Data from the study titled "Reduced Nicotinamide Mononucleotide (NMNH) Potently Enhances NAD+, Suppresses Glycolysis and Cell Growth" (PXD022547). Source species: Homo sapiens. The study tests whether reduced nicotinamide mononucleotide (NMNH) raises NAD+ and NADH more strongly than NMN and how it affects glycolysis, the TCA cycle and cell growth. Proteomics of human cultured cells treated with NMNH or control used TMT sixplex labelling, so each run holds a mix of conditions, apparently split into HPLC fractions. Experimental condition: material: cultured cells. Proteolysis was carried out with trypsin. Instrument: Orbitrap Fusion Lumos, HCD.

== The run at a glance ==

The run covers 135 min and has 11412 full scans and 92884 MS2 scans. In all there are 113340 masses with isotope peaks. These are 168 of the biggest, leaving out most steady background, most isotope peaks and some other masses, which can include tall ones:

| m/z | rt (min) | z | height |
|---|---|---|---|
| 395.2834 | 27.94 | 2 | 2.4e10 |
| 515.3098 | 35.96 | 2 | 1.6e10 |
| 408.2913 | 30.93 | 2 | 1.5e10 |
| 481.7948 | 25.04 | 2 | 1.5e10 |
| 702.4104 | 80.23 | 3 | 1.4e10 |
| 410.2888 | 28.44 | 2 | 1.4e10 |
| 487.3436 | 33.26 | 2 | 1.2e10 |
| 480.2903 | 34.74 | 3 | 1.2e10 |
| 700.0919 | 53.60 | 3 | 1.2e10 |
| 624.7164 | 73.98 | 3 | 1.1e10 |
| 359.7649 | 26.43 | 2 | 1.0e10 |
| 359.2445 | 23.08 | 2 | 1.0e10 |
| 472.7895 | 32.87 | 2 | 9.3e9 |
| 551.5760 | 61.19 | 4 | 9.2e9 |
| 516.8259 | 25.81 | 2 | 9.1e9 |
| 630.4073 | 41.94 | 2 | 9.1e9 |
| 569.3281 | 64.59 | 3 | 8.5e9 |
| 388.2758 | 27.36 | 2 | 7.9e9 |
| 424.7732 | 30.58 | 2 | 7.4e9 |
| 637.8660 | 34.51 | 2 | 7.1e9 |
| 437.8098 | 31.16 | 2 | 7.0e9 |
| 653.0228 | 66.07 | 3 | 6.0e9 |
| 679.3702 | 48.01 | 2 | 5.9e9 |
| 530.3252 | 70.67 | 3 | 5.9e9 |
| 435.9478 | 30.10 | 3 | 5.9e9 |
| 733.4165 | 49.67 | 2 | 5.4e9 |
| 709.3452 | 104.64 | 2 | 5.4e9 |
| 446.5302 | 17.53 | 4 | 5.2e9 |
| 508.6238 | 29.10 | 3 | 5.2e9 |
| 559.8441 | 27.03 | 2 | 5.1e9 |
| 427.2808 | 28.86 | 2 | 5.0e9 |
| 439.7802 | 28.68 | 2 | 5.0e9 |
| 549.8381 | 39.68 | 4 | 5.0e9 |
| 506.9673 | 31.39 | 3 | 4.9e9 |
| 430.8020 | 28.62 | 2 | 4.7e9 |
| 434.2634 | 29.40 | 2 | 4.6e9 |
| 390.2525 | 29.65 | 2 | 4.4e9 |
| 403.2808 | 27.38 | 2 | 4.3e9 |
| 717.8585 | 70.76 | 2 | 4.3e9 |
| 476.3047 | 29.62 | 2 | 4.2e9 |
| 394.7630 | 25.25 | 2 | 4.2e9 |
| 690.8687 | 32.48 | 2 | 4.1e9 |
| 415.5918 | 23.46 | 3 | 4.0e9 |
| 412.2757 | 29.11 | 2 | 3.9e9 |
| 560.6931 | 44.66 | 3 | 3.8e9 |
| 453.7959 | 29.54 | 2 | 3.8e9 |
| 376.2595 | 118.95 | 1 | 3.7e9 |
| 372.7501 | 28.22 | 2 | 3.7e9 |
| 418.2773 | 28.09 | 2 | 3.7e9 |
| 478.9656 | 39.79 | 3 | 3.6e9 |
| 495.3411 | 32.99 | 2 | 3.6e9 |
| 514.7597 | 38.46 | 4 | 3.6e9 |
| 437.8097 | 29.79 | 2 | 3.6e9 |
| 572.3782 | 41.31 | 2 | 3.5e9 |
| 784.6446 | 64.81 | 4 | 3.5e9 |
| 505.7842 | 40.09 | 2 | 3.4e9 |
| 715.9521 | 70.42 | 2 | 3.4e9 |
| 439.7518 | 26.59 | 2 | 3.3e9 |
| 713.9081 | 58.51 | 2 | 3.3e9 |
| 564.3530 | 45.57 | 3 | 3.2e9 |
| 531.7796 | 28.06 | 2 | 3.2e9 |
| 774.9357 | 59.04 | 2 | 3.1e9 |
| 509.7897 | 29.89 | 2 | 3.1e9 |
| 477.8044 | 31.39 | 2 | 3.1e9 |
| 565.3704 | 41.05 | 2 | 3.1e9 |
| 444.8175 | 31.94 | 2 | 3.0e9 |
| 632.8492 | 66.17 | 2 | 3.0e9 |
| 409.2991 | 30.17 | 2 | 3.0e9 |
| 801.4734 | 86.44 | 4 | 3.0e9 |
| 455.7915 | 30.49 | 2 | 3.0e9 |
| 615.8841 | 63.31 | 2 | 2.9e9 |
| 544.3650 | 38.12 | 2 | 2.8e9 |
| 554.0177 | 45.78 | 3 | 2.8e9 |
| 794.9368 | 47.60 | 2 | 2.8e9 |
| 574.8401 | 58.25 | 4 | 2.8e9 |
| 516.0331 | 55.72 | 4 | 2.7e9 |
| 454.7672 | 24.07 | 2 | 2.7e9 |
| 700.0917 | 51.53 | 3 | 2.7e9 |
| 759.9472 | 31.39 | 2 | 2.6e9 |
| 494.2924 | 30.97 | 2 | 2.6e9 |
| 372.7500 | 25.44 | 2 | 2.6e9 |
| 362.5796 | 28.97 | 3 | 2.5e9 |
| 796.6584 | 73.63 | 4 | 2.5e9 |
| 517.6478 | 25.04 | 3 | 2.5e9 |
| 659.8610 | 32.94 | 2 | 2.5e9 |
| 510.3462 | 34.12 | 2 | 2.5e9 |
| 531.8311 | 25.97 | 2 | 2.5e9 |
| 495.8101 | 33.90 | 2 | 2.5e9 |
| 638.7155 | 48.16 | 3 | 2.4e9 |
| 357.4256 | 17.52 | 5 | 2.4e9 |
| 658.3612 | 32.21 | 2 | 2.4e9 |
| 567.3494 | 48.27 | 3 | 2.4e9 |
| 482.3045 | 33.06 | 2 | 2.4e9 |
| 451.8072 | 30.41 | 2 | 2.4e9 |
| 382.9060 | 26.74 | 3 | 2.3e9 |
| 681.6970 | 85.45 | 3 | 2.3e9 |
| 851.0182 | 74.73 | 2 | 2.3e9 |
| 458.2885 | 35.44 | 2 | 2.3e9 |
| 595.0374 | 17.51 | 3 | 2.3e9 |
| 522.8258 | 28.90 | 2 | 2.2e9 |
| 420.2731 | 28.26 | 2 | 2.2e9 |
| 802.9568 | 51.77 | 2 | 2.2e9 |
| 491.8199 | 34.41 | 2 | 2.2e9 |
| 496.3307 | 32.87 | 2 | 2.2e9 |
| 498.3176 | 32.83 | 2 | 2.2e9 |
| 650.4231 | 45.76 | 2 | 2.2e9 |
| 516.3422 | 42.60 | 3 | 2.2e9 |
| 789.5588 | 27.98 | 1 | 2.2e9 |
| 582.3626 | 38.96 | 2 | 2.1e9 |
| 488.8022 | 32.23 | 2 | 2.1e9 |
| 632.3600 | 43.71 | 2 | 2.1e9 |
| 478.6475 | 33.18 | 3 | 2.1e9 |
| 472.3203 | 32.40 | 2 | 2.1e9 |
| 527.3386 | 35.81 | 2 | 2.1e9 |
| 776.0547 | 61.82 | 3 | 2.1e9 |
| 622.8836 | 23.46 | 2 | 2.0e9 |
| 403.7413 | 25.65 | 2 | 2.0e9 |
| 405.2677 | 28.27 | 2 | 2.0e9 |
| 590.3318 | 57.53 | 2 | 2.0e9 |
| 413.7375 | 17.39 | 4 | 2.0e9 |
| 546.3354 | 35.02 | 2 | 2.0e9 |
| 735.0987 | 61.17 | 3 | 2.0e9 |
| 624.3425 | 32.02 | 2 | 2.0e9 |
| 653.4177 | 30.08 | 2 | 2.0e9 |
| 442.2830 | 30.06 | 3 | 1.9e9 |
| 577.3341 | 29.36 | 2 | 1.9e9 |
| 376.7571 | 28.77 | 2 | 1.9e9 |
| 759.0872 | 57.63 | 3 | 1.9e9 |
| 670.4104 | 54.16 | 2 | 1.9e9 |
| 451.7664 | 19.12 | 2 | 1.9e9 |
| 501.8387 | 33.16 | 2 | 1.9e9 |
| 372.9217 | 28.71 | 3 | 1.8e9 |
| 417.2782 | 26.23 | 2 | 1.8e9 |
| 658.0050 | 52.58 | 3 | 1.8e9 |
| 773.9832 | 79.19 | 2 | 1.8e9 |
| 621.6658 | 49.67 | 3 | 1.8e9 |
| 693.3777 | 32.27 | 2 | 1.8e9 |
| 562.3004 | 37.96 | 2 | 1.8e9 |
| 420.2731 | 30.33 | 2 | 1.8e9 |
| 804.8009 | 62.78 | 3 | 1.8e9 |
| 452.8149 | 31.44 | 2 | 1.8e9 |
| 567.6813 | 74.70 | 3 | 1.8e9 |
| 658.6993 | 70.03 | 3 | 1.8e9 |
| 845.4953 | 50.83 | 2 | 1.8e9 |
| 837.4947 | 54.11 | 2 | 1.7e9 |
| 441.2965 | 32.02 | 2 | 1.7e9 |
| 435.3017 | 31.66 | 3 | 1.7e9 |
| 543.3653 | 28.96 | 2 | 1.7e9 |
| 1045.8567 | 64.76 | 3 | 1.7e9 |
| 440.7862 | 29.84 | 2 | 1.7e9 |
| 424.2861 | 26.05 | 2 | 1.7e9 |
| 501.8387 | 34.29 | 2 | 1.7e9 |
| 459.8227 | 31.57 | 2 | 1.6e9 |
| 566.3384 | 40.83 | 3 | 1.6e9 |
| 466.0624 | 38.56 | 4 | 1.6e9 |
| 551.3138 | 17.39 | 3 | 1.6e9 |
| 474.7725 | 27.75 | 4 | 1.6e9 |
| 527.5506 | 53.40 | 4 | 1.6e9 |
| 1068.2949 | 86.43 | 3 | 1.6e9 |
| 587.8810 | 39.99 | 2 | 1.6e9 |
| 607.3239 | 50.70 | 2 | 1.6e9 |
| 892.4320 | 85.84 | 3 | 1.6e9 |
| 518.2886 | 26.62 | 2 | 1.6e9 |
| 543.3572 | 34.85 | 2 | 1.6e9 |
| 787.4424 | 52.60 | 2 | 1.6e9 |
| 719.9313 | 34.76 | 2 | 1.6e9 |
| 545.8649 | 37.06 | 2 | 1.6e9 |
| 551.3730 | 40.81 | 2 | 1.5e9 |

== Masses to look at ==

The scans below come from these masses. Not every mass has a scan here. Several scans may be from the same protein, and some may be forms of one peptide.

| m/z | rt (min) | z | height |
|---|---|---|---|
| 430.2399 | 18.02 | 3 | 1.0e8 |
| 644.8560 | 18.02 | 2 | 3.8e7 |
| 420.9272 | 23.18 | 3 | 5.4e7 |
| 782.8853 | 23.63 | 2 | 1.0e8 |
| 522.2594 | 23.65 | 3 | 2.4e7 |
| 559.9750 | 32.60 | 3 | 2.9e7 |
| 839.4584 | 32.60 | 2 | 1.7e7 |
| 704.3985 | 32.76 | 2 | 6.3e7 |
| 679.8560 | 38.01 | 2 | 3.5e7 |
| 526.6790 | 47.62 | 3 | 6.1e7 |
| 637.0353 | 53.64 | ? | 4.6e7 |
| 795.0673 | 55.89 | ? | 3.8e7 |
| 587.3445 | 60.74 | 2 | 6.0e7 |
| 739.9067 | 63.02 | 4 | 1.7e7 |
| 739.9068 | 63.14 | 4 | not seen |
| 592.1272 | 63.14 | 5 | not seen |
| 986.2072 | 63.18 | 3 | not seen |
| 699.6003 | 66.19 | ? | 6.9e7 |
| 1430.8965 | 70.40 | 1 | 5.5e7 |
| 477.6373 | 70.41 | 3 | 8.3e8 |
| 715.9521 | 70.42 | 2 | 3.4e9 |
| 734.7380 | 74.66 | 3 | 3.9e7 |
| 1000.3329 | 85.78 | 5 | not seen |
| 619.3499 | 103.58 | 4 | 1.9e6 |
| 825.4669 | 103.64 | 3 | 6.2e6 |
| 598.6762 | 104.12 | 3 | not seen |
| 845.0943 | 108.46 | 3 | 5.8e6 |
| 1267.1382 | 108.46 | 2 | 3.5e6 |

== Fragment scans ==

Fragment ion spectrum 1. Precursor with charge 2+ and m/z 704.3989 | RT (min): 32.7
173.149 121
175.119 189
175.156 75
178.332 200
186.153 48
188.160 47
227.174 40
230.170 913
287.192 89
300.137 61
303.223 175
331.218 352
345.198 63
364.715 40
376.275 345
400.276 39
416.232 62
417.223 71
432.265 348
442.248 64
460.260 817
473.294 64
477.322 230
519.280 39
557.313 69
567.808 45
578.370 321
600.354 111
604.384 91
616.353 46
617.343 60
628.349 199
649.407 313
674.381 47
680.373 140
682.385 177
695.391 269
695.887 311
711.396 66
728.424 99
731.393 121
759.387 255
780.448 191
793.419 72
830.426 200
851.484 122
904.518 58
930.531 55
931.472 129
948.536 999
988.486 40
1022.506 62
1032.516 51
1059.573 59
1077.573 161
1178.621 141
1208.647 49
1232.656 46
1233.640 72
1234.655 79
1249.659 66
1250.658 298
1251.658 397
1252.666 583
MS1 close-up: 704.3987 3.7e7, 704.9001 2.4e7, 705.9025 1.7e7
Leading candidate: (tmt)-TEPAMATTK(tmt) [99%]
Peak assignments:
m/z 376.28: y1
m/z 477.32: y2
m/z 578.37: y3
m/z 649.41: y4
m/z 780.45: y5
m/z 851.48: y6
m/z 948.54: y7
m/z 1077.57: y8
m/z 331.22: b1
m/z 460.26: b2
m/z 557.31: b3
m/z 628.35: b4
m/z 759.39: b5
m/z 830.43: b6
m/z 931.47: b7
m/z 1032.52: b8
m/z 930.53: y7-H2O
m/z 1059.57: y8-H2O
m/z 442.25: b2-H2O
m/z 303.22: a1
m/z 432.27: a2
m/z 600.35: a4
m/z 731.39: a5
m/z 695.39: precursor-H2O^2
m/z 695.89: precursor-NH3^2
m/z 300.14: PAM internal
m/z 230.17: intact tag

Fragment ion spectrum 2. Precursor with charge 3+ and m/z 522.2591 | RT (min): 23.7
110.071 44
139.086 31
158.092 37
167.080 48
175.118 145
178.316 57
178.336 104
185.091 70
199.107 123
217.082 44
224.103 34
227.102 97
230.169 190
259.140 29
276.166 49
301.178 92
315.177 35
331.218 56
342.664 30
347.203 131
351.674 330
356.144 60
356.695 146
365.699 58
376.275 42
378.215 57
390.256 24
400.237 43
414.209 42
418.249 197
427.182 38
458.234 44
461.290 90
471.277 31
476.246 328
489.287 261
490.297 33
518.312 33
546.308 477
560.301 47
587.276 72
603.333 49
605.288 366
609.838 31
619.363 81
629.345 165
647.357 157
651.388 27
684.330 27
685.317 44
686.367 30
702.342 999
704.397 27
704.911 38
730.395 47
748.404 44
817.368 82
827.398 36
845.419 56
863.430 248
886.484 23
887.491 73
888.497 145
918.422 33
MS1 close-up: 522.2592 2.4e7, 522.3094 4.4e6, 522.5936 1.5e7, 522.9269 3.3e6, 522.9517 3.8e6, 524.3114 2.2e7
Leading candidate: (tmt)-TSAGTTDPEEATR [99%]
Peak assignments:
m/z 175.12: y1
m/z 276.17: y2
m/z 347.20: y3
m/z 476.25: y4
m/z 605.29: y5
m/z 702.34: y6
m/z 351.67: y6^2
m/z 817.37: y7
m/z 918.42: y8
m/z 331.22: b1
m/z 418.25: b2
m/z 489.29: b3
m/z 546.31: b4
m/z 647.36: b5
m/z 748.40: b6
m/z 863.43: b7
m/z 158.09: y1-NH3
m/z 259.14: y2-NH3
m/z 458.23: y4-H2O
m/z 587.28: y5-H2O
m/z 684.33: y6-H2O
m/z 685.32: y6-NH3
m/z 400.24: b2-H2O
m/z 471.28: b3-H2O
m/z 629.35: b5-H2O
m/z 730.40: b6-H2O
m/z 845.42: b7-H2O
m/z 390.26: a2
m/z 461.29: a3
m/z 518.31: a4
m/z 619.36: a5
m/z 199.11: PE-CO internal
m/z 217.08: TD internal
m/z 227.10: PE internal
m/z 356.14: PEE internal
m/z 427.18: PEEA internal
m/z 230.17: intact tag

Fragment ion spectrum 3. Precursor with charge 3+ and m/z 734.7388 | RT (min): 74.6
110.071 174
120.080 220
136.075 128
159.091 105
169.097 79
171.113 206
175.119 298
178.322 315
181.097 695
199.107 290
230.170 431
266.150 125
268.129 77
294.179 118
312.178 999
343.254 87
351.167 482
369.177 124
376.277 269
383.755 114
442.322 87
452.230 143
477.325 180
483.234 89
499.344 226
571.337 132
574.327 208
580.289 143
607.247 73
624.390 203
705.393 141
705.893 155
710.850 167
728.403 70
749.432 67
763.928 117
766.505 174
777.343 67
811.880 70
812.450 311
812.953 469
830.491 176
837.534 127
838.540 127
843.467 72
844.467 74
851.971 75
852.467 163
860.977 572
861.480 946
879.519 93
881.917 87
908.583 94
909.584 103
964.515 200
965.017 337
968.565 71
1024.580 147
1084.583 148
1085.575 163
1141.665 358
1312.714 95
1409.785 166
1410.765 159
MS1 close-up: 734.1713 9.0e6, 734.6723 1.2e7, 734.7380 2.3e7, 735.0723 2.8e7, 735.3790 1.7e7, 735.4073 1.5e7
Leading candidate: (ac)-GAPTLPPAWQPFLK(tmt)DHR [99%]
Peak assignments:
m/z 175.12: y1
m/z 312.18: y2
m/z 1141.67: y7
m/z 571.34: y7^2
m/z 728.40: y9^2
m/z 763.93: y10^2
m/z 812.45: y11^2
m/z 860.98: y12^2
m/z 268.13: b3
m/z 369.18: b4
m/z 851.97: y12-H2O^2
m/z 852.47: y12-NH3^2
m/z 351.17: b4-H2O
m/z 266.15: PPA internal
m/z 452.23: PPAW internal
m/z 483.23: PAWQ internal
m/z 580.29: PPAWQ internal
m/z 830.49: PFLK(tmt)D internal
m/z 110.07: imm. H
m/z 120.08: imm. F
m/z 159.09: imm. W
m/z 230.17: intact tag
m/z 812.95: y11^2 13C
m/z 861.48: y12^2 13C

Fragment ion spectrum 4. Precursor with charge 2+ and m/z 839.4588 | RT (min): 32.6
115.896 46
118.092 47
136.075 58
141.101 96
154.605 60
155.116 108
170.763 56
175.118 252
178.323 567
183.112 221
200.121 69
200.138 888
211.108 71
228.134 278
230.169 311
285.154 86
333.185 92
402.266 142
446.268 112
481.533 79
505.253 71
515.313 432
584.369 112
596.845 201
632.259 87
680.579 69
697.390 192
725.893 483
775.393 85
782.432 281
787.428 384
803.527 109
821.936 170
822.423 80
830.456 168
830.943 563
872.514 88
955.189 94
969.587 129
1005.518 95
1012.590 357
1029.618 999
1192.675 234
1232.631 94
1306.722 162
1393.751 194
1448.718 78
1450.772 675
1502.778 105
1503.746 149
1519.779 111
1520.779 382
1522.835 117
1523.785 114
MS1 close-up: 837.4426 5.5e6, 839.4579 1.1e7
Leading candidate: NIGSNYPEK(tmt)LSAR [99%]
Peak assignments:
m/z 175.12: y1
m/z 333.19: y3
m/z 446.27: y4
m/z 803.53: y5
m/z 1029.62: y7
m/z 515.31: y7^2
m/z 1192.68: y8
m/z 596.85: y8^2
m/z 1306.72: y9
m/z 1393.75: y10
m/z 697.39: y10^2
m/z 1450.77: y11
m/z 725.89: y11^2
m/z 782.43: y12^2
m/z 228.13: b2
m/z 285.15: b3
m/z 1232.63: b9
m/z 1012.59: y7-NH3
m/z 211.11: b2-NH3
m/z 632.26: b6-NH3
m/z 200.14: a2
m/z 830.46: precursor-H2O^2
m/z 830.94: precursor-NH3^2
m/z 136.08: imm. Y
m/z 230.17: intact tag

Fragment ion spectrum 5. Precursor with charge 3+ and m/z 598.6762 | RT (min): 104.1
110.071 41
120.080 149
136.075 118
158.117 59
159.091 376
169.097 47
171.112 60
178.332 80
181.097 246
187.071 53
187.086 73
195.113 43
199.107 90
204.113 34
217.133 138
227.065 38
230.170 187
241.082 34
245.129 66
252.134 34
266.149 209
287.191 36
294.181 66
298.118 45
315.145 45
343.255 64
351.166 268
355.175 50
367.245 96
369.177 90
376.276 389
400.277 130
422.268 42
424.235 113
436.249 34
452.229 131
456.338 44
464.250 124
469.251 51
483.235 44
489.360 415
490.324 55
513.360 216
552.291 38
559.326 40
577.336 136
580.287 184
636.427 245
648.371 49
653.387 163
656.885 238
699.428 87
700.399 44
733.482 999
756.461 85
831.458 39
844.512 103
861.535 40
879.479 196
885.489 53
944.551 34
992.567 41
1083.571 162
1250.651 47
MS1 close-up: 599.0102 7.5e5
Compared with scan 3, the neutral mass is about 408.19 Da lighter. The peaks in common include that scan's b4. Moved by the same mass, divided by the ion's charge: scan 3's y7 to 733.48 (y4 here), y7^2 to 367.25 (y4^2 here), y12^2 to 656.89 (y9^2 here).
Leading candidate: (ac)-GAPTLPPAWQPFLK(tmt) [99%]
Peak assignments:
m/z 376.28: y1
m/z 489.36: y2
m/z 636.43: y3
m/z 733.48: y4
m/z 367.25: y4^2
m/z 861.54: y5
m/z 656.89: y9^2
m/z 369.18: b4
m/z 844.51: y5-NH3
m/z 648.37: y9-NH3^2
m/z 351.17: b4-H2O
m/z 464.25: b5-H2O
m/z 169.10: AP internal
m/z 171.11: PT-CO internal
m/z 181.10: PT-H2O internal
m/z 195.11: PP internal
m/z 199.11: PT internal
m/z 217.13: PF-CO internal
m/z 245.13: PF internal
m/z 266.15: PPA internal
m/z 315.15: WQ internal
m/z 355.18: PAW internal
m/z 452.23: PPAW internal
m/z 483.24: PAWQ internal
m/z 577.34: PTLPPA internal
m/z 580.29: PPAWQ internal
m/z 120.08: imm. F
m/z 159.09: imm. W
m/z 230.17: intact tag

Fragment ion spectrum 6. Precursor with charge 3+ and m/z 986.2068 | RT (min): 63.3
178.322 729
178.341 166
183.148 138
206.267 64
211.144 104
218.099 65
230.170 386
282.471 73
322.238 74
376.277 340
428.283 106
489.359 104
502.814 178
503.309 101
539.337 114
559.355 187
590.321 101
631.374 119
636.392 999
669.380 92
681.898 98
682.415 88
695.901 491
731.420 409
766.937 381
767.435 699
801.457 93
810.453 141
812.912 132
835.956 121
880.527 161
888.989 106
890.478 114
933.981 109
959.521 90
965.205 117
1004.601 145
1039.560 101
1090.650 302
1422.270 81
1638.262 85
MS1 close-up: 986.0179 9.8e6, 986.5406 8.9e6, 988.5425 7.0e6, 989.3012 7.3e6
Leading candidate: (tmt)-SK(tmt)STAALSGEAASC(cam)SPIIMPYK(tmt) [99%]
Peak assignments:
m/z 376.28: y1
m/z 539.34: y2
m/z 636.39: y3
m/z 767.44: y4
m/z 880.53: y5
m/z 1090.65: y7
m/z 1004.60: b6
m/z 502.81: b6^2
m/z 559.36: b7^2
m/z 631.37: b9^2
m/z 695.90: b10^2
m/z 731.42: b11^2
m/z 766.94: b12^2
m/z 810.45: b13^2
m/z 890.48: b14^2
m/z 933.98: b15^2
m/z 801.46: b13-H2O^2
m/z 183.15: PI-CO internal
m/z 211.14: PI internal
m/z 230.17: intact tag

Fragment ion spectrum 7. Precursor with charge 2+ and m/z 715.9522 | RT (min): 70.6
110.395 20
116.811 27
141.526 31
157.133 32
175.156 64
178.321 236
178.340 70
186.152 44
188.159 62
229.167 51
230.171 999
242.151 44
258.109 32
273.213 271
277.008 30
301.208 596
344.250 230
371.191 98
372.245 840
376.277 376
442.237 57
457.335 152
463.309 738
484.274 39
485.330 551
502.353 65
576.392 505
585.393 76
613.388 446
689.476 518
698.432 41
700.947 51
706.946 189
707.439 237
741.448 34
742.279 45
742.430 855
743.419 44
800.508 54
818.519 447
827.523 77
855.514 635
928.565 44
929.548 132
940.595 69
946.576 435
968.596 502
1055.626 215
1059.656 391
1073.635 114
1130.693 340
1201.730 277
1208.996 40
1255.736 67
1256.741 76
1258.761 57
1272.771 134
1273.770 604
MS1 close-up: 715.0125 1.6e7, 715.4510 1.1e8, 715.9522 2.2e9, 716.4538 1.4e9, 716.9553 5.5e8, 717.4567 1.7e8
Leading candidate: (tmt)-AALQELLSK(tmt) [99%]
Peak assignments:
m/z 376.28: y1
m/z 463.31: y2
m/z 576.39: y3
m/z 689.48: y4
m/z 818.52: y5
m/z 946.58: y6
m/z 1059.66: y7
m/z 1130.69: y8
m/z 301.21: b1
m/z 372.25: b2
m/z 485.33: b3
m/z 613.39: b4
m/z 742.43: b5
m/z 855.51: b6
m/z 968.60: b7
m/z 1055.63: b8
m/z 800.51: y5-H2O
m/z 928.57: y6-H2O
m/z 929.55: y6-NH3
m/z 273.21: a1
m/z 344.25: a2
m/z 457.34: a3
m/z 585.39: a4
m/z 827.52: a6
m/z 706.95: precursor-H2O^2
m/z 707.44: precursor-NH3^2
m/z 242.15: LQ internal
m/z 258.11: QE internal
m/z 371.19: LQE internal
m/z 484.27: LQEL internal
m/z 230.17: intact tag

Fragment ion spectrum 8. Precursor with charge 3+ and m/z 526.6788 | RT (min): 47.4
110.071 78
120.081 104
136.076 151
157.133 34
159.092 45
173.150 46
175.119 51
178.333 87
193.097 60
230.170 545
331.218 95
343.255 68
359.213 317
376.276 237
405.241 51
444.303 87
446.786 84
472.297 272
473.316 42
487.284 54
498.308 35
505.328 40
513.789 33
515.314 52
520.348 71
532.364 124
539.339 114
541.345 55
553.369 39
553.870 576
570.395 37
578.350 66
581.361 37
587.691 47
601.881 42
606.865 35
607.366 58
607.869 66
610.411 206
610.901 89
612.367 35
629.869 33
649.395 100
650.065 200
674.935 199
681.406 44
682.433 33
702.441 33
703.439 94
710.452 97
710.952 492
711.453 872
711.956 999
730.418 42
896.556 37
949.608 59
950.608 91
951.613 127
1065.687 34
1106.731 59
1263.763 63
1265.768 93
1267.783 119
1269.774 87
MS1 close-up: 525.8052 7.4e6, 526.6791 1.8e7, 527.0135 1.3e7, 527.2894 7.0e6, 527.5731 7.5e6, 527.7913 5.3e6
Leading candidate: (tmt)-EIPLK(tmt)YK(tmt) [99%]
Peak assignments:
m/z 376.28: y1
m/z 539.34: y2
m/z 1106.73: y5
m/z 553.87: y5^2
m/z 610.41: y6^2
m/z 359.21: b1
m/z 472.30: b2
m/z 682.43: b4
m/z 520.35: b5^2
m/z 601.88: b6^2
m/z 331.22: a1
m/z 444.30: a2
m/z 136.08: imm. Y
m/z 230.17: intact tag

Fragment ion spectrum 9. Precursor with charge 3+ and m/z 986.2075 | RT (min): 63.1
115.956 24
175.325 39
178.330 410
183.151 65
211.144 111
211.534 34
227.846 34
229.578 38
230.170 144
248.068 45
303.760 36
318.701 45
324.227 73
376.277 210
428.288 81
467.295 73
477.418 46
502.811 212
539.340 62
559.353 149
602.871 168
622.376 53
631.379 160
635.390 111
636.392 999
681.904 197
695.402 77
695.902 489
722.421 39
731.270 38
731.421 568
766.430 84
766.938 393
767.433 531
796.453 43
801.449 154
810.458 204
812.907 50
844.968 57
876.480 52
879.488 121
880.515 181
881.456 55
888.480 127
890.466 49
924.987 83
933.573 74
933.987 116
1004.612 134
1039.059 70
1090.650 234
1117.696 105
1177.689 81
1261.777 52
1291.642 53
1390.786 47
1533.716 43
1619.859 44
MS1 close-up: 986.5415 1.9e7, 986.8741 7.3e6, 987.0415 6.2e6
Same precursor as scan 6 and at about the same time. The peaks in common include scan 6's b14^2, b15^2, y1, y2, y3, y4, y5 and y7.
Leading candidate: (tmt)-SK(tmt)STAALSGEAASC(cam)SPIIMPYK(tmt) [99%]
Peak assignments:
m/z 376.28: y1
m/z 539.34: y2
m/z 636.39: y3
m/z 318.70: y3^2
m/z 767.43: y4
m/z 880.52: y5
m/z 1090.65: y7
m/z 1177.69: y8
m/z 933.57: b5
m/z 467.30: b5^2
m/z 1004.61: b6
m/z 502.81: b6^2
m/z 1117.70: b7
m/z 559.35: b7^2
m/z 602.87: b8^2
m/z 631.38: b9^2
m/z 1390.79: b10
m/z 695.90: b10^2
m/z 731.42: b11^2
m/z 766.94: b12^2
m/z 810.46: b13^2
m/z 890.47: b14^2
m/z 933.99: b15^2
m/z 1039.06: b17^2
m/z 622.38: b9-H2O^2
m/z 722.42: b11-H2O^2
m/z 801.45: b13-H2O^2
m/z 881.46: b14-H2O^2
m/z 924.99: b15-H2O^2
m/z 183.15: PI-CO internal
m/z 211.14: PI internal
m/z 248.07: SC(cam) internal
m/z 324.23: PII internal
m/z 230.17: intact tag

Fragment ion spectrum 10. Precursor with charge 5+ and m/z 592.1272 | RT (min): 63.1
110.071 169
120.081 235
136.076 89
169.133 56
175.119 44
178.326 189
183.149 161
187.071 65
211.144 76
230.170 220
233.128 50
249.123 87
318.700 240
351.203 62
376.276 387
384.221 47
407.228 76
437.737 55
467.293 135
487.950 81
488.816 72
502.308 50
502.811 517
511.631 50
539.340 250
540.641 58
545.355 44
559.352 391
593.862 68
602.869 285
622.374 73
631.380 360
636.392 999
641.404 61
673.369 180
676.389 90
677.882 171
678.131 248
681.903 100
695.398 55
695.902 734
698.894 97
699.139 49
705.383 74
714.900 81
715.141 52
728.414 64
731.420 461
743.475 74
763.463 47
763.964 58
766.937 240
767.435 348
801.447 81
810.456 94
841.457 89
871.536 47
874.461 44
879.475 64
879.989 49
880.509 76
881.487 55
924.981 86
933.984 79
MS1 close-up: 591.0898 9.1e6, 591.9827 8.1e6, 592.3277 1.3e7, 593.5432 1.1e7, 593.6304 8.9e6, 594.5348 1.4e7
The same neutral mass as scan 6, in a different charge state and at about the same time. Recurring here: scan 6's b11^2, b12^2, b13^2, b15^2, y1, y2, y3 and y4.
Leading candidate: (tmt)-SK(tmt)STAALSGEAASC(cam)SPIIMPYK(tmt) [99%]
Peak assignments:
m/z 376.28: y1
m/z 539.34: y2
m/z 636.39: y3
m/z 318.70: y3^2
m/z 767.44: y4
m/z 384.22: y4^2
m/z 467.29: b5^2
m/z 502.81: b6^2
m/z 559.35: b7^2
m/z 602.87: b8^2
m/z 631.38: b9^2
m/z 695.90: b10^2
m/z 731.42: b11^2
m/z 766.94: b12^2
m/z 810.46: b13^2
m/z 933.98: b15^2
m/z 743.48: b3-H2O
m/z 593.86: b8-H2O^2
m/z 622.37: b9-H2O^2
m/z 801.45: b13-H2O^2
m/z 924.98: b15-H2O^2
m/z 183.15: PI-CO internal
m/z 187.07: GE internal
m/z 211.14: PI internal
m/z 136.08: imm. Y
m/z 230.17: intact tag

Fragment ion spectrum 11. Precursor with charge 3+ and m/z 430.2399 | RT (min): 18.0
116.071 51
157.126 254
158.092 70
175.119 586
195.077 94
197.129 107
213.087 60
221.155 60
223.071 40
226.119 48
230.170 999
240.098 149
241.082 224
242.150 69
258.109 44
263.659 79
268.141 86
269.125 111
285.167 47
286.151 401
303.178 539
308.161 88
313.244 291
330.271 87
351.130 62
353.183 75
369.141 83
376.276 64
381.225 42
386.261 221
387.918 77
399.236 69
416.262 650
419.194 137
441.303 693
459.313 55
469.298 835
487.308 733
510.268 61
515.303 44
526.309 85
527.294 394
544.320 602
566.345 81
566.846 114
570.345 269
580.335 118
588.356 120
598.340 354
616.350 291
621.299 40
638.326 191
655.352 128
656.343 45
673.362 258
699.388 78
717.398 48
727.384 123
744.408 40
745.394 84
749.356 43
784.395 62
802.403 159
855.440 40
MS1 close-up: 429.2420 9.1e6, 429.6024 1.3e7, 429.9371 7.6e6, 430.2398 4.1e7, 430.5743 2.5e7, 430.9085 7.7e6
Leading candidate: EK(tmt)EEQLQR [99%]
Peak assignments:
m/z 175.12: y1
m/z 303.18: y2
m/z 416.26: y3
m/z 544.32: y4
m/z 673.36: y5
m/z 802.40: y6
m/z 268.14: y6^3
m/z 580.34: y7^2
m/z 487.31: b2
m/z 616.35: b3
m/z 745.39: b4
m/z 158.09: y1-NH3
m/z 285.17: y2-H2O
m/z 286.15: y2-NH3
m/z 399.24: y3-NH3
m/z 526.31: y4-H2O
m/z 527.29: y4-NH3
m/z 655.35: y5-H2O
m/z 784.40: y6-H2O
m/z 469.30: b2-H2O
m/z 598.34: b3-H2O
m/z 727.38: b4-H2O
m/z 855.44: b5-H2O
m/z 459.31: a2
m/z 588.36: a3
m/z 717.40: a4
m/z 240.10: EQ-H2O internal
m/z 242.15: QL internal
m/z 258.11: EQ internal
m/z 744.41: K(tmt)EEQ internal
m/z 230.17: intact tag

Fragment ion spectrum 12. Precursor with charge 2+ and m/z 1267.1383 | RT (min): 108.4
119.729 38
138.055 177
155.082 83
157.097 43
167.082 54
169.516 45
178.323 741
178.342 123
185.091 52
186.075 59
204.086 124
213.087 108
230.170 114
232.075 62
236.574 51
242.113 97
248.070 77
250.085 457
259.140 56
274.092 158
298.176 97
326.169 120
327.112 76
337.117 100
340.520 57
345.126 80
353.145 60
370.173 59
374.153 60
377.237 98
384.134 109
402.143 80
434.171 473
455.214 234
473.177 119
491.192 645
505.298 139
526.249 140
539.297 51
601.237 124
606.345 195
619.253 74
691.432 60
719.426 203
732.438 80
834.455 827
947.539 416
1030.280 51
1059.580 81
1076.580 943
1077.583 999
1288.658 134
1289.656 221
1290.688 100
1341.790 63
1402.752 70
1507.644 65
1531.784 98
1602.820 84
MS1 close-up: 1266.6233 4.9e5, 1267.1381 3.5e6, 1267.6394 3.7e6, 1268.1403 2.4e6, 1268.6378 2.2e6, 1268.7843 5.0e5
Leading candidate: (tmt)-FQTIDIEPDIEALLSQGPSC(cam)A [99%]
Peak assignments:
m/z 250.09: y2
m/z 337.12: y3
m/z 434.17: y4
m/z 491.19: y5
m/z 619.25: y6
m/z 377.24: b1
m/z 505.30: b2
m/z 606.35: b3
m/z 719.43: b4
m/z 834.46: b5
m/z 947.54: b6
m/z 1076.58: b7
m/z 1288.66: b9
m/z 232.08: y2-H2O
m/z 473.18: y5-H2O
m/z 601.24: y6-H2O
m/z 691.43: a4
m/z 155.08: GP internal
m/z 157.10: PS-CO internal
m/z 167.08: PS-H2O internal
m/z 185.09: PS internal
m/z 213.09: PD internal
m/z 242.11: GPS internal
m/z 248.07: SC(cam) internal
m/z 326.17: PDI internal
m/z 370.17: SQGP internal
m/z 402.14: GPSC(cam) internal
m/z 455.21: DIEP internal
m/z 526.25: PDIEA internal
m/z 230.17: intact tag
m/z 1077.58: b7 13C

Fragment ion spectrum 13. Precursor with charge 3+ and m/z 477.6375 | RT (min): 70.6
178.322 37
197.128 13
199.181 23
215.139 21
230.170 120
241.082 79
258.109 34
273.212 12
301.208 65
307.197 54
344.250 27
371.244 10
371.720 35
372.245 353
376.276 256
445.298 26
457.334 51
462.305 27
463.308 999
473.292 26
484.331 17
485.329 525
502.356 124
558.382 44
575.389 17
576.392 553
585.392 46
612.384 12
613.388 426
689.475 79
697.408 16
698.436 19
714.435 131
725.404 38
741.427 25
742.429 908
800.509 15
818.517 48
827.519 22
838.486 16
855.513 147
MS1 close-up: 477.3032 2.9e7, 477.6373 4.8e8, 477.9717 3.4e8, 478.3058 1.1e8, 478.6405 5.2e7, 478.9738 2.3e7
The same neutral mass as scan 7, in a different charge state and at about the same time. Recurring here: scan 7's b4, b5, b6, y1, y2, y3, y4 and y5.
Leading candidate: (tmt)-AALQELLSK(tmt) [99%]
Peak assignments:
m/z 376.28: y1
m/z 463.31: y2
m/z 576.39: y3
m/z 689.48: y4
m/z 818.52: y5
m/z 301.21: b1
m/z 372.25: b2
m/z 485.33: b3
m/z 613.39: b4
m/z 742.43: b5
m/z 855.51: b6
m/z 445.30: y2-H2O
m/z 558.38: y3-H2O
m/z 800.51: y5-H2O
m/z 725.40: b5-NH3
m/z 838.49: b6-NH3
m/z 273.21: a1
m/z 344.25: a2
m/z 457.33: a3
m/z 585.39: a4
m/z 714.44: a5
m/z 827.52: a6
m/z 258.11: QE internal
m/z 230.17: intact tag

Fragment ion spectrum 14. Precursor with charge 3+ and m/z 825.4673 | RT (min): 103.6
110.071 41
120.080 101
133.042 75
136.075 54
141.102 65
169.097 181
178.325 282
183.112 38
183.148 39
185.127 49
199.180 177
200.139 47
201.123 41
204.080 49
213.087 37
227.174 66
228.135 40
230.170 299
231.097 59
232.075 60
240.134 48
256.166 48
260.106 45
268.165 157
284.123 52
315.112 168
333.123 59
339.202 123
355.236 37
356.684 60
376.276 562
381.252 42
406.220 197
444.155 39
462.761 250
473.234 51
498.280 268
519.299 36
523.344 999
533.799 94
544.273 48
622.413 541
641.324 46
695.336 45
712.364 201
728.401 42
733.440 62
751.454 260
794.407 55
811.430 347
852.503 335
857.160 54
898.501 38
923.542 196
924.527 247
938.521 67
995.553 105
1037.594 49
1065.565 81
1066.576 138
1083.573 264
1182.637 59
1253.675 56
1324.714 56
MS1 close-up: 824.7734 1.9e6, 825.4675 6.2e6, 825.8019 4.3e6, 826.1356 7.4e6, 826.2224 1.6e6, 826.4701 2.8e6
Leading candidate: IIPAVASTNAVIAAVC(cam)ATEVFK(tmt) [99%]
Peak assignments:
m/z 376.28: y1
m/z 523.34: y2
m/z 622.41: y3
m/z 751.45: y4
m/z 852.50: y5
m/z 923.54: y6
m/z 1083.57: y7
m/z 1182.64: y8
m/z 1253.68: y9
m/z 1324.71: y10
m/z 227.17: b2
m/z 1037.59: b11
m/z 733.44: y4-H2O
m/z 1065.57: y7-H2O
m/z 199.18: a2
m/z 141.10: PA-CO internal
m/z 169.10: PA internal
m/z 185.13: IA internal
m/z 204.08: C(cam)A-CO internal
m/z 213.09: TE-H2O internal
m/z 231.10: TE internal
m/z 232.08: C(cam)A internal
m/z 256.17: IAA internal
m/z 260.11: VC(cam) internal
m/z 268.17: PAV internal
m/z 315.11: C(cam)AT-H2O internal
m/z 333.12: C(cam)AT internal
m/z 339.20: PAVA internal
m/z 355.24: AVIA internal
m/z 381.25: IPAV internal
m/z 120.08: imm. F
m/z 133.04: imm. C(cam)
m/z 230.17: intact tag

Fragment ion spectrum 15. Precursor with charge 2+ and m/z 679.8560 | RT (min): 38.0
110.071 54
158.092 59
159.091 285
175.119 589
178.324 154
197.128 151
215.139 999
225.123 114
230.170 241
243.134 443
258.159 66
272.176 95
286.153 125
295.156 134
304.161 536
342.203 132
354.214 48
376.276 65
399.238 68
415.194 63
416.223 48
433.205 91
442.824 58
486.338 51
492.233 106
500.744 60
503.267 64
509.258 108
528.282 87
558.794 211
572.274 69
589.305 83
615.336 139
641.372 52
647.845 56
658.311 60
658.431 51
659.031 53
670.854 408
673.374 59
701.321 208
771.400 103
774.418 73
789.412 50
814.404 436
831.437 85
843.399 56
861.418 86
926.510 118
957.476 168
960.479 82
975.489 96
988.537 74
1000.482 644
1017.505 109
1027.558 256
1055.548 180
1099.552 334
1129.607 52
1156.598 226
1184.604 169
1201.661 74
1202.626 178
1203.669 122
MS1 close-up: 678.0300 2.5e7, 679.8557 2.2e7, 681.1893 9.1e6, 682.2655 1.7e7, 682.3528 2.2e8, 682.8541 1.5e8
Leading candidate: EIVWLEREER [99%]
Peak assignments:
m/z 175.12: y1
m/z 304.16: y2
m/z 433.21: y3
m/z 589.31: y4
m/z 831.44: y6
m/z 416.22: y6^2
m/z 1017.51: y7
m/z 509.26: y7^2
m/z 558.79: y8^2
m/z 615.34: y9^2
m/z 243.13: b2
m/z 342.20: b3
m/z 528.28: b4
m/z 641.37: b5
m/z 926.51: b7
m/z 1055.55: b8
m/z 1184.60: b9
m/z 158.09: y1-NH3
m/z 286.15: y2-H2O
m/z 415.19: y3-H2O
m/z 572.27: y4-NH3
m/z 701.32: y5-NH3
m/z 814.40: y6-NH3
m/z 1000.48: y7-NH3
m/z 500.74: y7-NH3^2
m/z 1099.55: y8-NH3
m/z 225.12: b2-H2O
m/z 215.14: a2
m/z 1027.56: a8
m/z 1156.60: a9
m/z 670.85: precursor-H2O^2
m/z 399.24: IVW internal
m/z 159.09: imm. W

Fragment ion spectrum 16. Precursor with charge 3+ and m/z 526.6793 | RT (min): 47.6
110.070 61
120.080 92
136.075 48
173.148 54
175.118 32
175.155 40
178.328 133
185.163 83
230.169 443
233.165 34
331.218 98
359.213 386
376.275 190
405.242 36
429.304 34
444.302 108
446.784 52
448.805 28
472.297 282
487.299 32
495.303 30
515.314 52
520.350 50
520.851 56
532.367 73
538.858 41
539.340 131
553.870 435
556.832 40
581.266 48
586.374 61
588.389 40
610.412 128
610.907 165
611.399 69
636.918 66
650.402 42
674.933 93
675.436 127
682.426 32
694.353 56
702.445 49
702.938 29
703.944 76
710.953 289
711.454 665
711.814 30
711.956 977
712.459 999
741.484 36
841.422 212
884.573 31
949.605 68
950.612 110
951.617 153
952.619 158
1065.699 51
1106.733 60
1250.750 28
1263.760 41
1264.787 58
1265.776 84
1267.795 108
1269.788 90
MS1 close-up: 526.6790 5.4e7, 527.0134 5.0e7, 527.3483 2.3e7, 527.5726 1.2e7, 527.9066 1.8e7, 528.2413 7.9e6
Same precursor as scan 8 and at about the same time. Shared peaks include scan 8's b1, b2, b5^2, y1, y2, y5, y5^2 and y6^2.
Leading candidate: (tmt)-EIPLK(tmt)YK(tmt) [99%]
Peak assignments:
m/z 376.28: y1
m/z 539.34: y2
m/z 448.81: y3^2
m/z 1106.73: y5
m/z 553.87: y5^2
m/z 610.41: y6^2
m/z 359.21: b1
m/z 472.30: b2
m/z 520.35: b5^2
m/z 331.22: a1
m/z 444.30: a2
m/z 136.08: imm. Y
m/z 230.17: intact tag
m/z 520.85: b5^2 13C

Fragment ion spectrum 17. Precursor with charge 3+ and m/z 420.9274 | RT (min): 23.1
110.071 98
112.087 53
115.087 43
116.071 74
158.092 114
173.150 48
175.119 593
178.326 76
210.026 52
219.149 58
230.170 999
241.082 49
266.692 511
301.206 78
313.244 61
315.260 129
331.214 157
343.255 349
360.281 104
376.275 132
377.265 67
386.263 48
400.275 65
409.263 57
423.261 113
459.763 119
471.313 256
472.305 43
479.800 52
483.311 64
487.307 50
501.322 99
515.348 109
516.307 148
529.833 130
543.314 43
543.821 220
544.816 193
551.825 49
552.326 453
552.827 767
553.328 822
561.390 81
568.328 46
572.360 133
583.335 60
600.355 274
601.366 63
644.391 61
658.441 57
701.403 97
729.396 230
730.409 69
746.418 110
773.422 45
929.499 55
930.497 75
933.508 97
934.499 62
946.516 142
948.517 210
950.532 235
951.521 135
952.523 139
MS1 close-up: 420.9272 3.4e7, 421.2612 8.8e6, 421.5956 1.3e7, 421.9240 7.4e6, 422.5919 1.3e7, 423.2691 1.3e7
Leading candidate: (tmt)-AAVEEK(tmt)R [95%]
Peak assignments:
m/z 175.12: y1
m/z 266.69: y2^2
m/z 331.21: y3^2
m/z 301.21: b1
m/z 471.31: b3
m/z 600.36: b4
m/z 729.40: b5
m/z 158.09: y1-NH3
m/z 515.35: y2-NH3
m/z 644.39: y3-NH3
m/z 572.36: a4
m/z 701.40: a5
m/z 112.09: imm. R-NH3
m/z 230.17: intact tag

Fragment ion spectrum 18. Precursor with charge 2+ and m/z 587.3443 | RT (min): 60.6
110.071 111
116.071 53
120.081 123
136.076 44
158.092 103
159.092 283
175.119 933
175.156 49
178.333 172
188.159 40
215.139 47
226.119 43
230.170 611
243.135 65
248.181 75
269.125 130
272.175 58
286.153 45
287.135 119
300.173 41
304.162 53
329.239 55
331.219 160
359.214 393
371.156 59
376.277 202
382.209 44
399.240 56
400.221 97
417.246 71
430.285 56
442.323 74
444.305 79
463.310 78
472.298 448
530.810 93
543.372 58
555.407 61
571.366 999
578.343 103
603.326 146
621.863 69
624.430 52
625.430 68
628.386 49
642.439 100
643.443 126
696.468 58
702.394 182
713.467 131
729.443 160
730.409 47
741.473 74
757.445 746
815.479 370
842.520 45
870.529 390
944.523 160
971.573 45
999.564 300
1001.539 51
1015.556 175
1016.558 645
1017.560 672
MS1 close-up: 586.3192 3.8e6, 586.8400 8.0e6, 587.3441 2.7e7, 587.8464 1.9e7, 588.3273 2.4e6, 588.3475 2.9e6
Against scan 15, the neutral mass is about 185.02 Da lighter. The peaks in common include that scan's y1 and y2. Moved by the same mass: scan 15's b8 to 870.53 (b5 here), b9 to 999.56 (b6 here).
Leading candidate: (tmt)-EIVWLER [98%]
Peak assignments:
m/z 175.12: y1
m/z 304.16: y2
m/z 417.25: y3
m/z 603.33: y4
m/z 702.39: y5
m/z 815.48: y6
m/z 359.21: b1
m/z 472.30: b2
m/z 571.37: b3
m/z 757.45: b4
m/z 870.53: b5
m/z 999.56: b6
m/z 158.09: y1-NH3
m/z 286.15: y2-H2O
m/z 287.14: y2-NH3
m/z 400.22: y3-NH3
m/z 331.22: a1
m/z 444.31: a2
m/z 543.37: a3
m/z 971.57: a6
m/z 578.34: precursor-H2O^2
m/z 215.14: LE-CO internal
m/z 243.14: LE internal
m/z 272.18: WL-CO internal
m/z 300.17: WL internal
m/z 399.24: IVW internal
m/z 159.09: imm. W
m/z 230.17: intact tag

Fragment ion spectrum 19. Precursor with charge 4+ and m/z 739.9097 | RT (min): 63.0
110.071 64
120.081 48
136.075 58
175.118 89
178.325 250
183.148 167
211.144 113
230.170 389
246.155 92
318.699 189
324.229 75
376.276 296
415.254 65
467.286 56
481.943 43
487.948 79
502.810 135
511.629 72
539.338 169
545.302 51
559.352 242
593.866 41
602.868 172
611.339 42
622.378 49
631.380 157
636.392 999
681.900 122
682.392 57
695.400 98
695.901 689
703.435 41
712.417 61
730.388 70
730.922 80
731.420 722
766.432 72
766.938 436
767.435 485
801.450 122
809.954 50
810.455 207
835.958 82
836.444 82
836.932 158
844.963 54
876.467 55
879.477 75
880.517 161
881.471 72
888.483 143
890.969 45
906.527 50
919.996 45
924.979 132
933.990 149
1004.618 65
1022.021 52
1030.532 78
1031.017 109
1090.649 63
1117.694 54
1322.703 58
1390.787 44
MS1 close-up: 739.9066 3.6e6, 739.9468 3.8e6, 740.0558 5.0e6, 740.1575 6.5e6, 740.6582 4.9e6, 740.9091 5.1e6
Same neutral mass as scan 9, at another charge and at about the same time. The peaks in common include scan 9's b15^2, y1, y2, y3, y3^2, y4, y5 and y7.
Leading candidate: (tmt)-SK(tmt)STAALSGEAASC(cam)SPIIMPYK(tmt) [99%]
Peak assignments:
m/z 376.28: y1
m/z 539.34: y2
m/z 636.39: y3
m/z 318.70: y3^2
m/z 767.44: y4
m/z 880.52: y5
m/z 1090.65: y7
m/z 1004.62: b6
m/z 502.81: b6^2
m/z 1117.69: b7
m/z 559.35: b7^2
m/z 602.87: b8^2
m/z 631.38: b9^2
m/z 1390.79: b10
m/z 695.90: b10^2
m/z 731.42: b11^2
m/z 766.94: b12^2
m/z 810.46: b13^2
m/z 933.99: b15^2
m/z 593.87: b8-H2O^2
m/z 622.38: b9-H2O^2
m/z 801.45: b13-H2O^2
m/z 881.47: b14-H2O^2
m/z 924.98: b15-H2O^2
m/z 1030.53: b17-NH3^2
m/z 183.15: PI-CO internal
m/z 211.14: PI internal
m/z 324.23: PII internal
m/z 136.08: imm. Y
m/z 230.17: intact tag

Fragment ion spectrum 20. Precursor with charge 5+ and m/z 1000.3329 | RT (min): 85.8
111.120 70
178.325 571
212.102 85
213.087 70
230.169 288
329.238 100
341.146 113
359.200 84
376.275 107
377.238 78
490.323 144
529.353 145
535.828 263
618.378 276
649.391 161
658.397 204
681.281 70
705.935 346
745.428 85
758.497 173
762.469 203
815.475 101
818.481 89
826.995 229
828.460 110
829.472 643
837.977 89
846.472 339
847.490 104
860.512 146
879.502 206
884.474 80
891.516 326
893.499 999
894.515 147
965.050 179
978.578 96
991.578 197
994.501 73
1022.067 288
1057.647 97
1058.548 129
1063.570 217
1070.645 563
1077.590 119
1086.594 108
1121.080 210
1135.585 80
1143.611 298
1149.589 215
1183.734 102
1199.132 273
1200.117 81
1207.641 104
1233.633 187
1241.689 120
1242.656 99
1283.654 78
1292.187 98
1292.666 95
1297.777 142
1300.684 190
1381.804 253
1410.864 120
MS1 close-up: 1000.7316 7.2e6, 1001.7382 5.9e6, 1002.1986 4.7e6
Leading candidate: (tmt)-VTVESTPDLEK(tmt)QPNEN(deam)GVSVQNENFEEIINLPIGSK(tmt)PSR as its M+1 isotope [85%]
Peak assignments:
m/z 359.20: y3
m/z 860.51: y6
m/z 1070.65: y8
m/z 535.83: y8^2
m/z 1183.73: y9
m/z 1297.78: y10
m/z 649.39: y10^2
m/z 1410.86: y11
m/z 705.94: y11^2
m/z 762.47: y12^2
m/z 827.00: y13^2
m/z 891.52: y14^2
m/z 965.05: y15^2
m/z 1022.07: y16^2
m/z 1086.59: y17^2
m/z 1143.61: y18^2
m/z 1207.64: y19^2
m/z 329.24: b1
m/z 529.35: b3
m/z 658.40: b4
m/z 745.43: b5
m/z 846.47: b6
m/z 1058.55: b8
m/z 1300.68: b10
m/z 829.47: b11^2
m/z 893.50: b12^2
m/z 1063.57: b15^2
m/z 1121.08: b16^2
m/z 1149.59: b17^2
m/z 1199.13: b18^2
m/z 1242.66: b19^2
m/z 1292.19: b20^2
m/z 818.48: y13-NH3^2
m/z 1077.59: y17-H2O^2
m/z 828.46: b6-H2O
m/z 1233.63: b19-H2O^2
m/z 1283.65: b20-NH3^2
m/z 212.10: PN internal
m/z 213.09: PD internal
m/z 341.15: PNE internal
m/z 230.17: intact tag

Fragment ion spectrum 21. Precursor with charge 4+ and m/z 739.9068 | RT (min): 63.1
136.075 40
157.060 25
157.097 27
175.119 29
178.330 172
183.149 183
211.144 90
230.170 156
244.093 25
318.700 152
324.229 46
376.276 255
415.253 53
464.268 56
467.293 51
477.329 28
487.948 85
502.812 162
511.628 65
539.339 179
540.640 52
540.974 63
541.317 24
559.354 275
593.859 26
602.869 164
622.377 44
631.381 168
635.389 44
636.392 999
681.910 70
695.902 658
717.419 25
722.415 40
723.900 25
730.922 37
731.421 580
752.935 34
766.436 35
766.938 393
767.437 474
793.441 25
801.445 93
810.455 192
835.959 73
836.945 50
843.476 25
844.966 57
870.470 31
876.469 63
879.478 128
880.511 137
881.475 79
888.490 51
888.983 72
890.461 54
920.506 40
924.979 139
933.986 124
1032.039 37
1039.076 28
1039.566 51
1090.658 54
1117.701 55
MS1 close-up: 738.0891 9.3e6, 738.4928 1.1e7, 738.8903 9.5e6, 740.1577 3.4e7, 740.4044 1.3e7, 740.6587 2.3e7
Same neutral mass as scan 6, at another charge and at about the same time. The peaks in common include that scan's b13^2, b15^2, y1, y2, y3, y4, y5 and y7.
Leading candidate: (tmt)-SK(tmt)STAALSGEAASC(cam)SPIIMPYK(tmt) [99%]
Peak assignments:
m/z 376.28: y1
m/z 539.34: y2
m/z 636.39: y3
m/z 318.70: y3^2
m/z 767.44: y4
m/z 880.51: y5
m/z 1090.66: y7
m/z 467.29: b5^2
m/z 502.81: b6^2
m/z 1117.70: b7
m/z 559.35: b7^2
m/z 602.87: b8^2
m/z 631.38: b9^2
m/z 695.90: b10^2
m/z 731.42: b11^2
m/z 766.94: b12^2
m/z 810.46: b13^2
m/z 933.99: b15^2
m/z 593.86: b8-H2O^2
m/z 622.38: b9-H2O^2
m/z 722.42: b11-H2O^2
m/z 801.45: b13-H2O^2
m/z 924.98: b15-H2O^2
m/z 183.15: PI-CO internal
m/z 211.14: PI internal
m/z 324.23: PII internal
m/z 136.08: imm. Y
m/z 230.17: intact tag

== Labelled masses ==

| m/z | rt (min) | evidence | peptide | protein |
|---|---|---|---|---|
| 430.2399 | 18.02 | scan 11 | EK(tmt)EEQLQR | MAP7 |
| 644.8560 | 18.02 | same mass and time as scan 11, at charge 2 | EK(tmt)EEQLQR | MAP7 |
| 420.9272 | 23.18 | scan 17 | (tmt)-AAVEEK(tmt)R | MAP7 (or a close relative) |
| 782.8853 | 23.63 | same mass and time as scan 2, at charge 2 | (tmt)-TSAGTTDPEEATR | MAP7 |
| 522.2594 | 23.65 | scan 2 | (tmt)-TSAGTTDPEEATR | MAP7 |
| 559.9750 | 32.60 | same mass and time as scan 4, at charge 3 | NIGSNYPEK(tmt)LSAR | RBBP6 |
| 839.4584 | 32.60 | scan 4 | NIGSNYPEK(tmt)LSAR | RBBP6 |
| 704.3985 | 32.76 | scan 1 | (tmt)-TEPAMATTK(tmt) | RBBP6 |
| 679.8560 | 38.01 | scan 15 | EIVWLEREER | MAP7 |
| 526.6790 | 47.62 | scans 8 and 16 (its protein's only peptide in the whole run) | (tmt)-EIPLK(tmt)YK(tmt) | PIGS (rests on one peptide) |
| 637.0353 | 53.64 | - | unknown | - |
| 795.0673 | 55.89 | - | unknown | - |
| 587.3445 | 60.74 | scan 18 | (tmt)-EIVWLER | MAP7 |
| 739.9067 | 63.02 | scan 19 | (tmt)-SK(tmt)STAALSGEAASC(cam)SPIIMPYK(tmt) | MAP7 |
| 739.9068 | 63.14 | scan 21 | (tmt)-SK(tmt)STAALSGEAASC(cam)SPIIMPYK(tmt) | MAP7 |
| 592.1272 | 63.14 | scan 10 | (tmt)-SK(tmt)STAALSGEAASC(cam)SPIIMPYK(tmt) | MAP7 |
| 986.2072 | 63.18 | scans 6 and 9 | (tmt)-SK(tmt)STAALSGEAASC(cam)SPIIMPYK(tmt) | MAP7 |
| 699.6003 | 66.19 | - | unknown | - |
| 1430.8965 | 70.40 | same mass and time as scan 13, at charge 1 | (tmt)-AALQELLSK(tmt) | RPS25 |
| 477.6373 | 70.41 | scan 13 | (tmt)-AALQELLSK(tmt) | RPS25 |
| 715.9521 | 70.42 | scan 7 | (tmt)-AALQELLSK(tmt) | RPS25 |
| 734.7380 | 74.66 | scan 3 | (ac)-GAPTLPPAWQPFLK(tmt)DHR | BIRC5 |
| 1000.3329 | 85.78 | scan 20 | (tmt)-VTVESTPDLEK(tmt)QPNEN(deam)GVSVQNENFEEIINLPIGSK(tmt)PSR as its M+1 isotope | MAP7 |
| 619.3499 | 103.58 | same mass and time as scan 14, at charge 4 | IIPAVASTNAVIAAVC(cam)ATEVFK(tmt) | UBA3 |
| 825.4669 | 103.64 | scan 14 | IIPAVASTNAVIAAVC(cam)ATEVFK(tmt) | UBA3 |
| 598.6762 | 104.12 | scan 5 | (ac)-GAPTLPPAWQPFLK(tmt) | BIRC5 |
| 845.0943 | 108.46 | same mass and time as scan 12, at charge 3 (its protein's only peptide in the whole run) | (tmt)-FQTIDIEPDIEALLSQGPSC(cam)A | GPX1 (rests on one peptide) |
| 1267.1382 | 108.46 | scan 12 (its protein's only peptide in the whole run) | (tmt)-FQTIDIEPDIEALLSQGPSC(cam)A | GPX1 (rests on one peptide) |

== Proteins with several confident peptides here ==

- Scans 1 and 4: 2 peptides of E3 ubiquitin-protein ligase RBBP6 (RBBP6, Q7Z6E9). These scans cover residues 92-100 and 893-905 of its 1792 residues.
- Scans 2, 6, 9, 10, 11, 15, 17, 18, 19, 20 and 21: 7 peptides of Ensconsin (MAP7, Q14244). These scans cover residues 85-94, 122-128, 240-261, 469-481, 541-548 and 668-706 of its 749 residues. 1 of the peptides could also come from a close relative.
- Scans 3 and 5: 2 peptides of Baculoviral IAP repeat-containing protein 5 (BIRC5, O15392). These scans cover residues 2-18 of its 142 residues.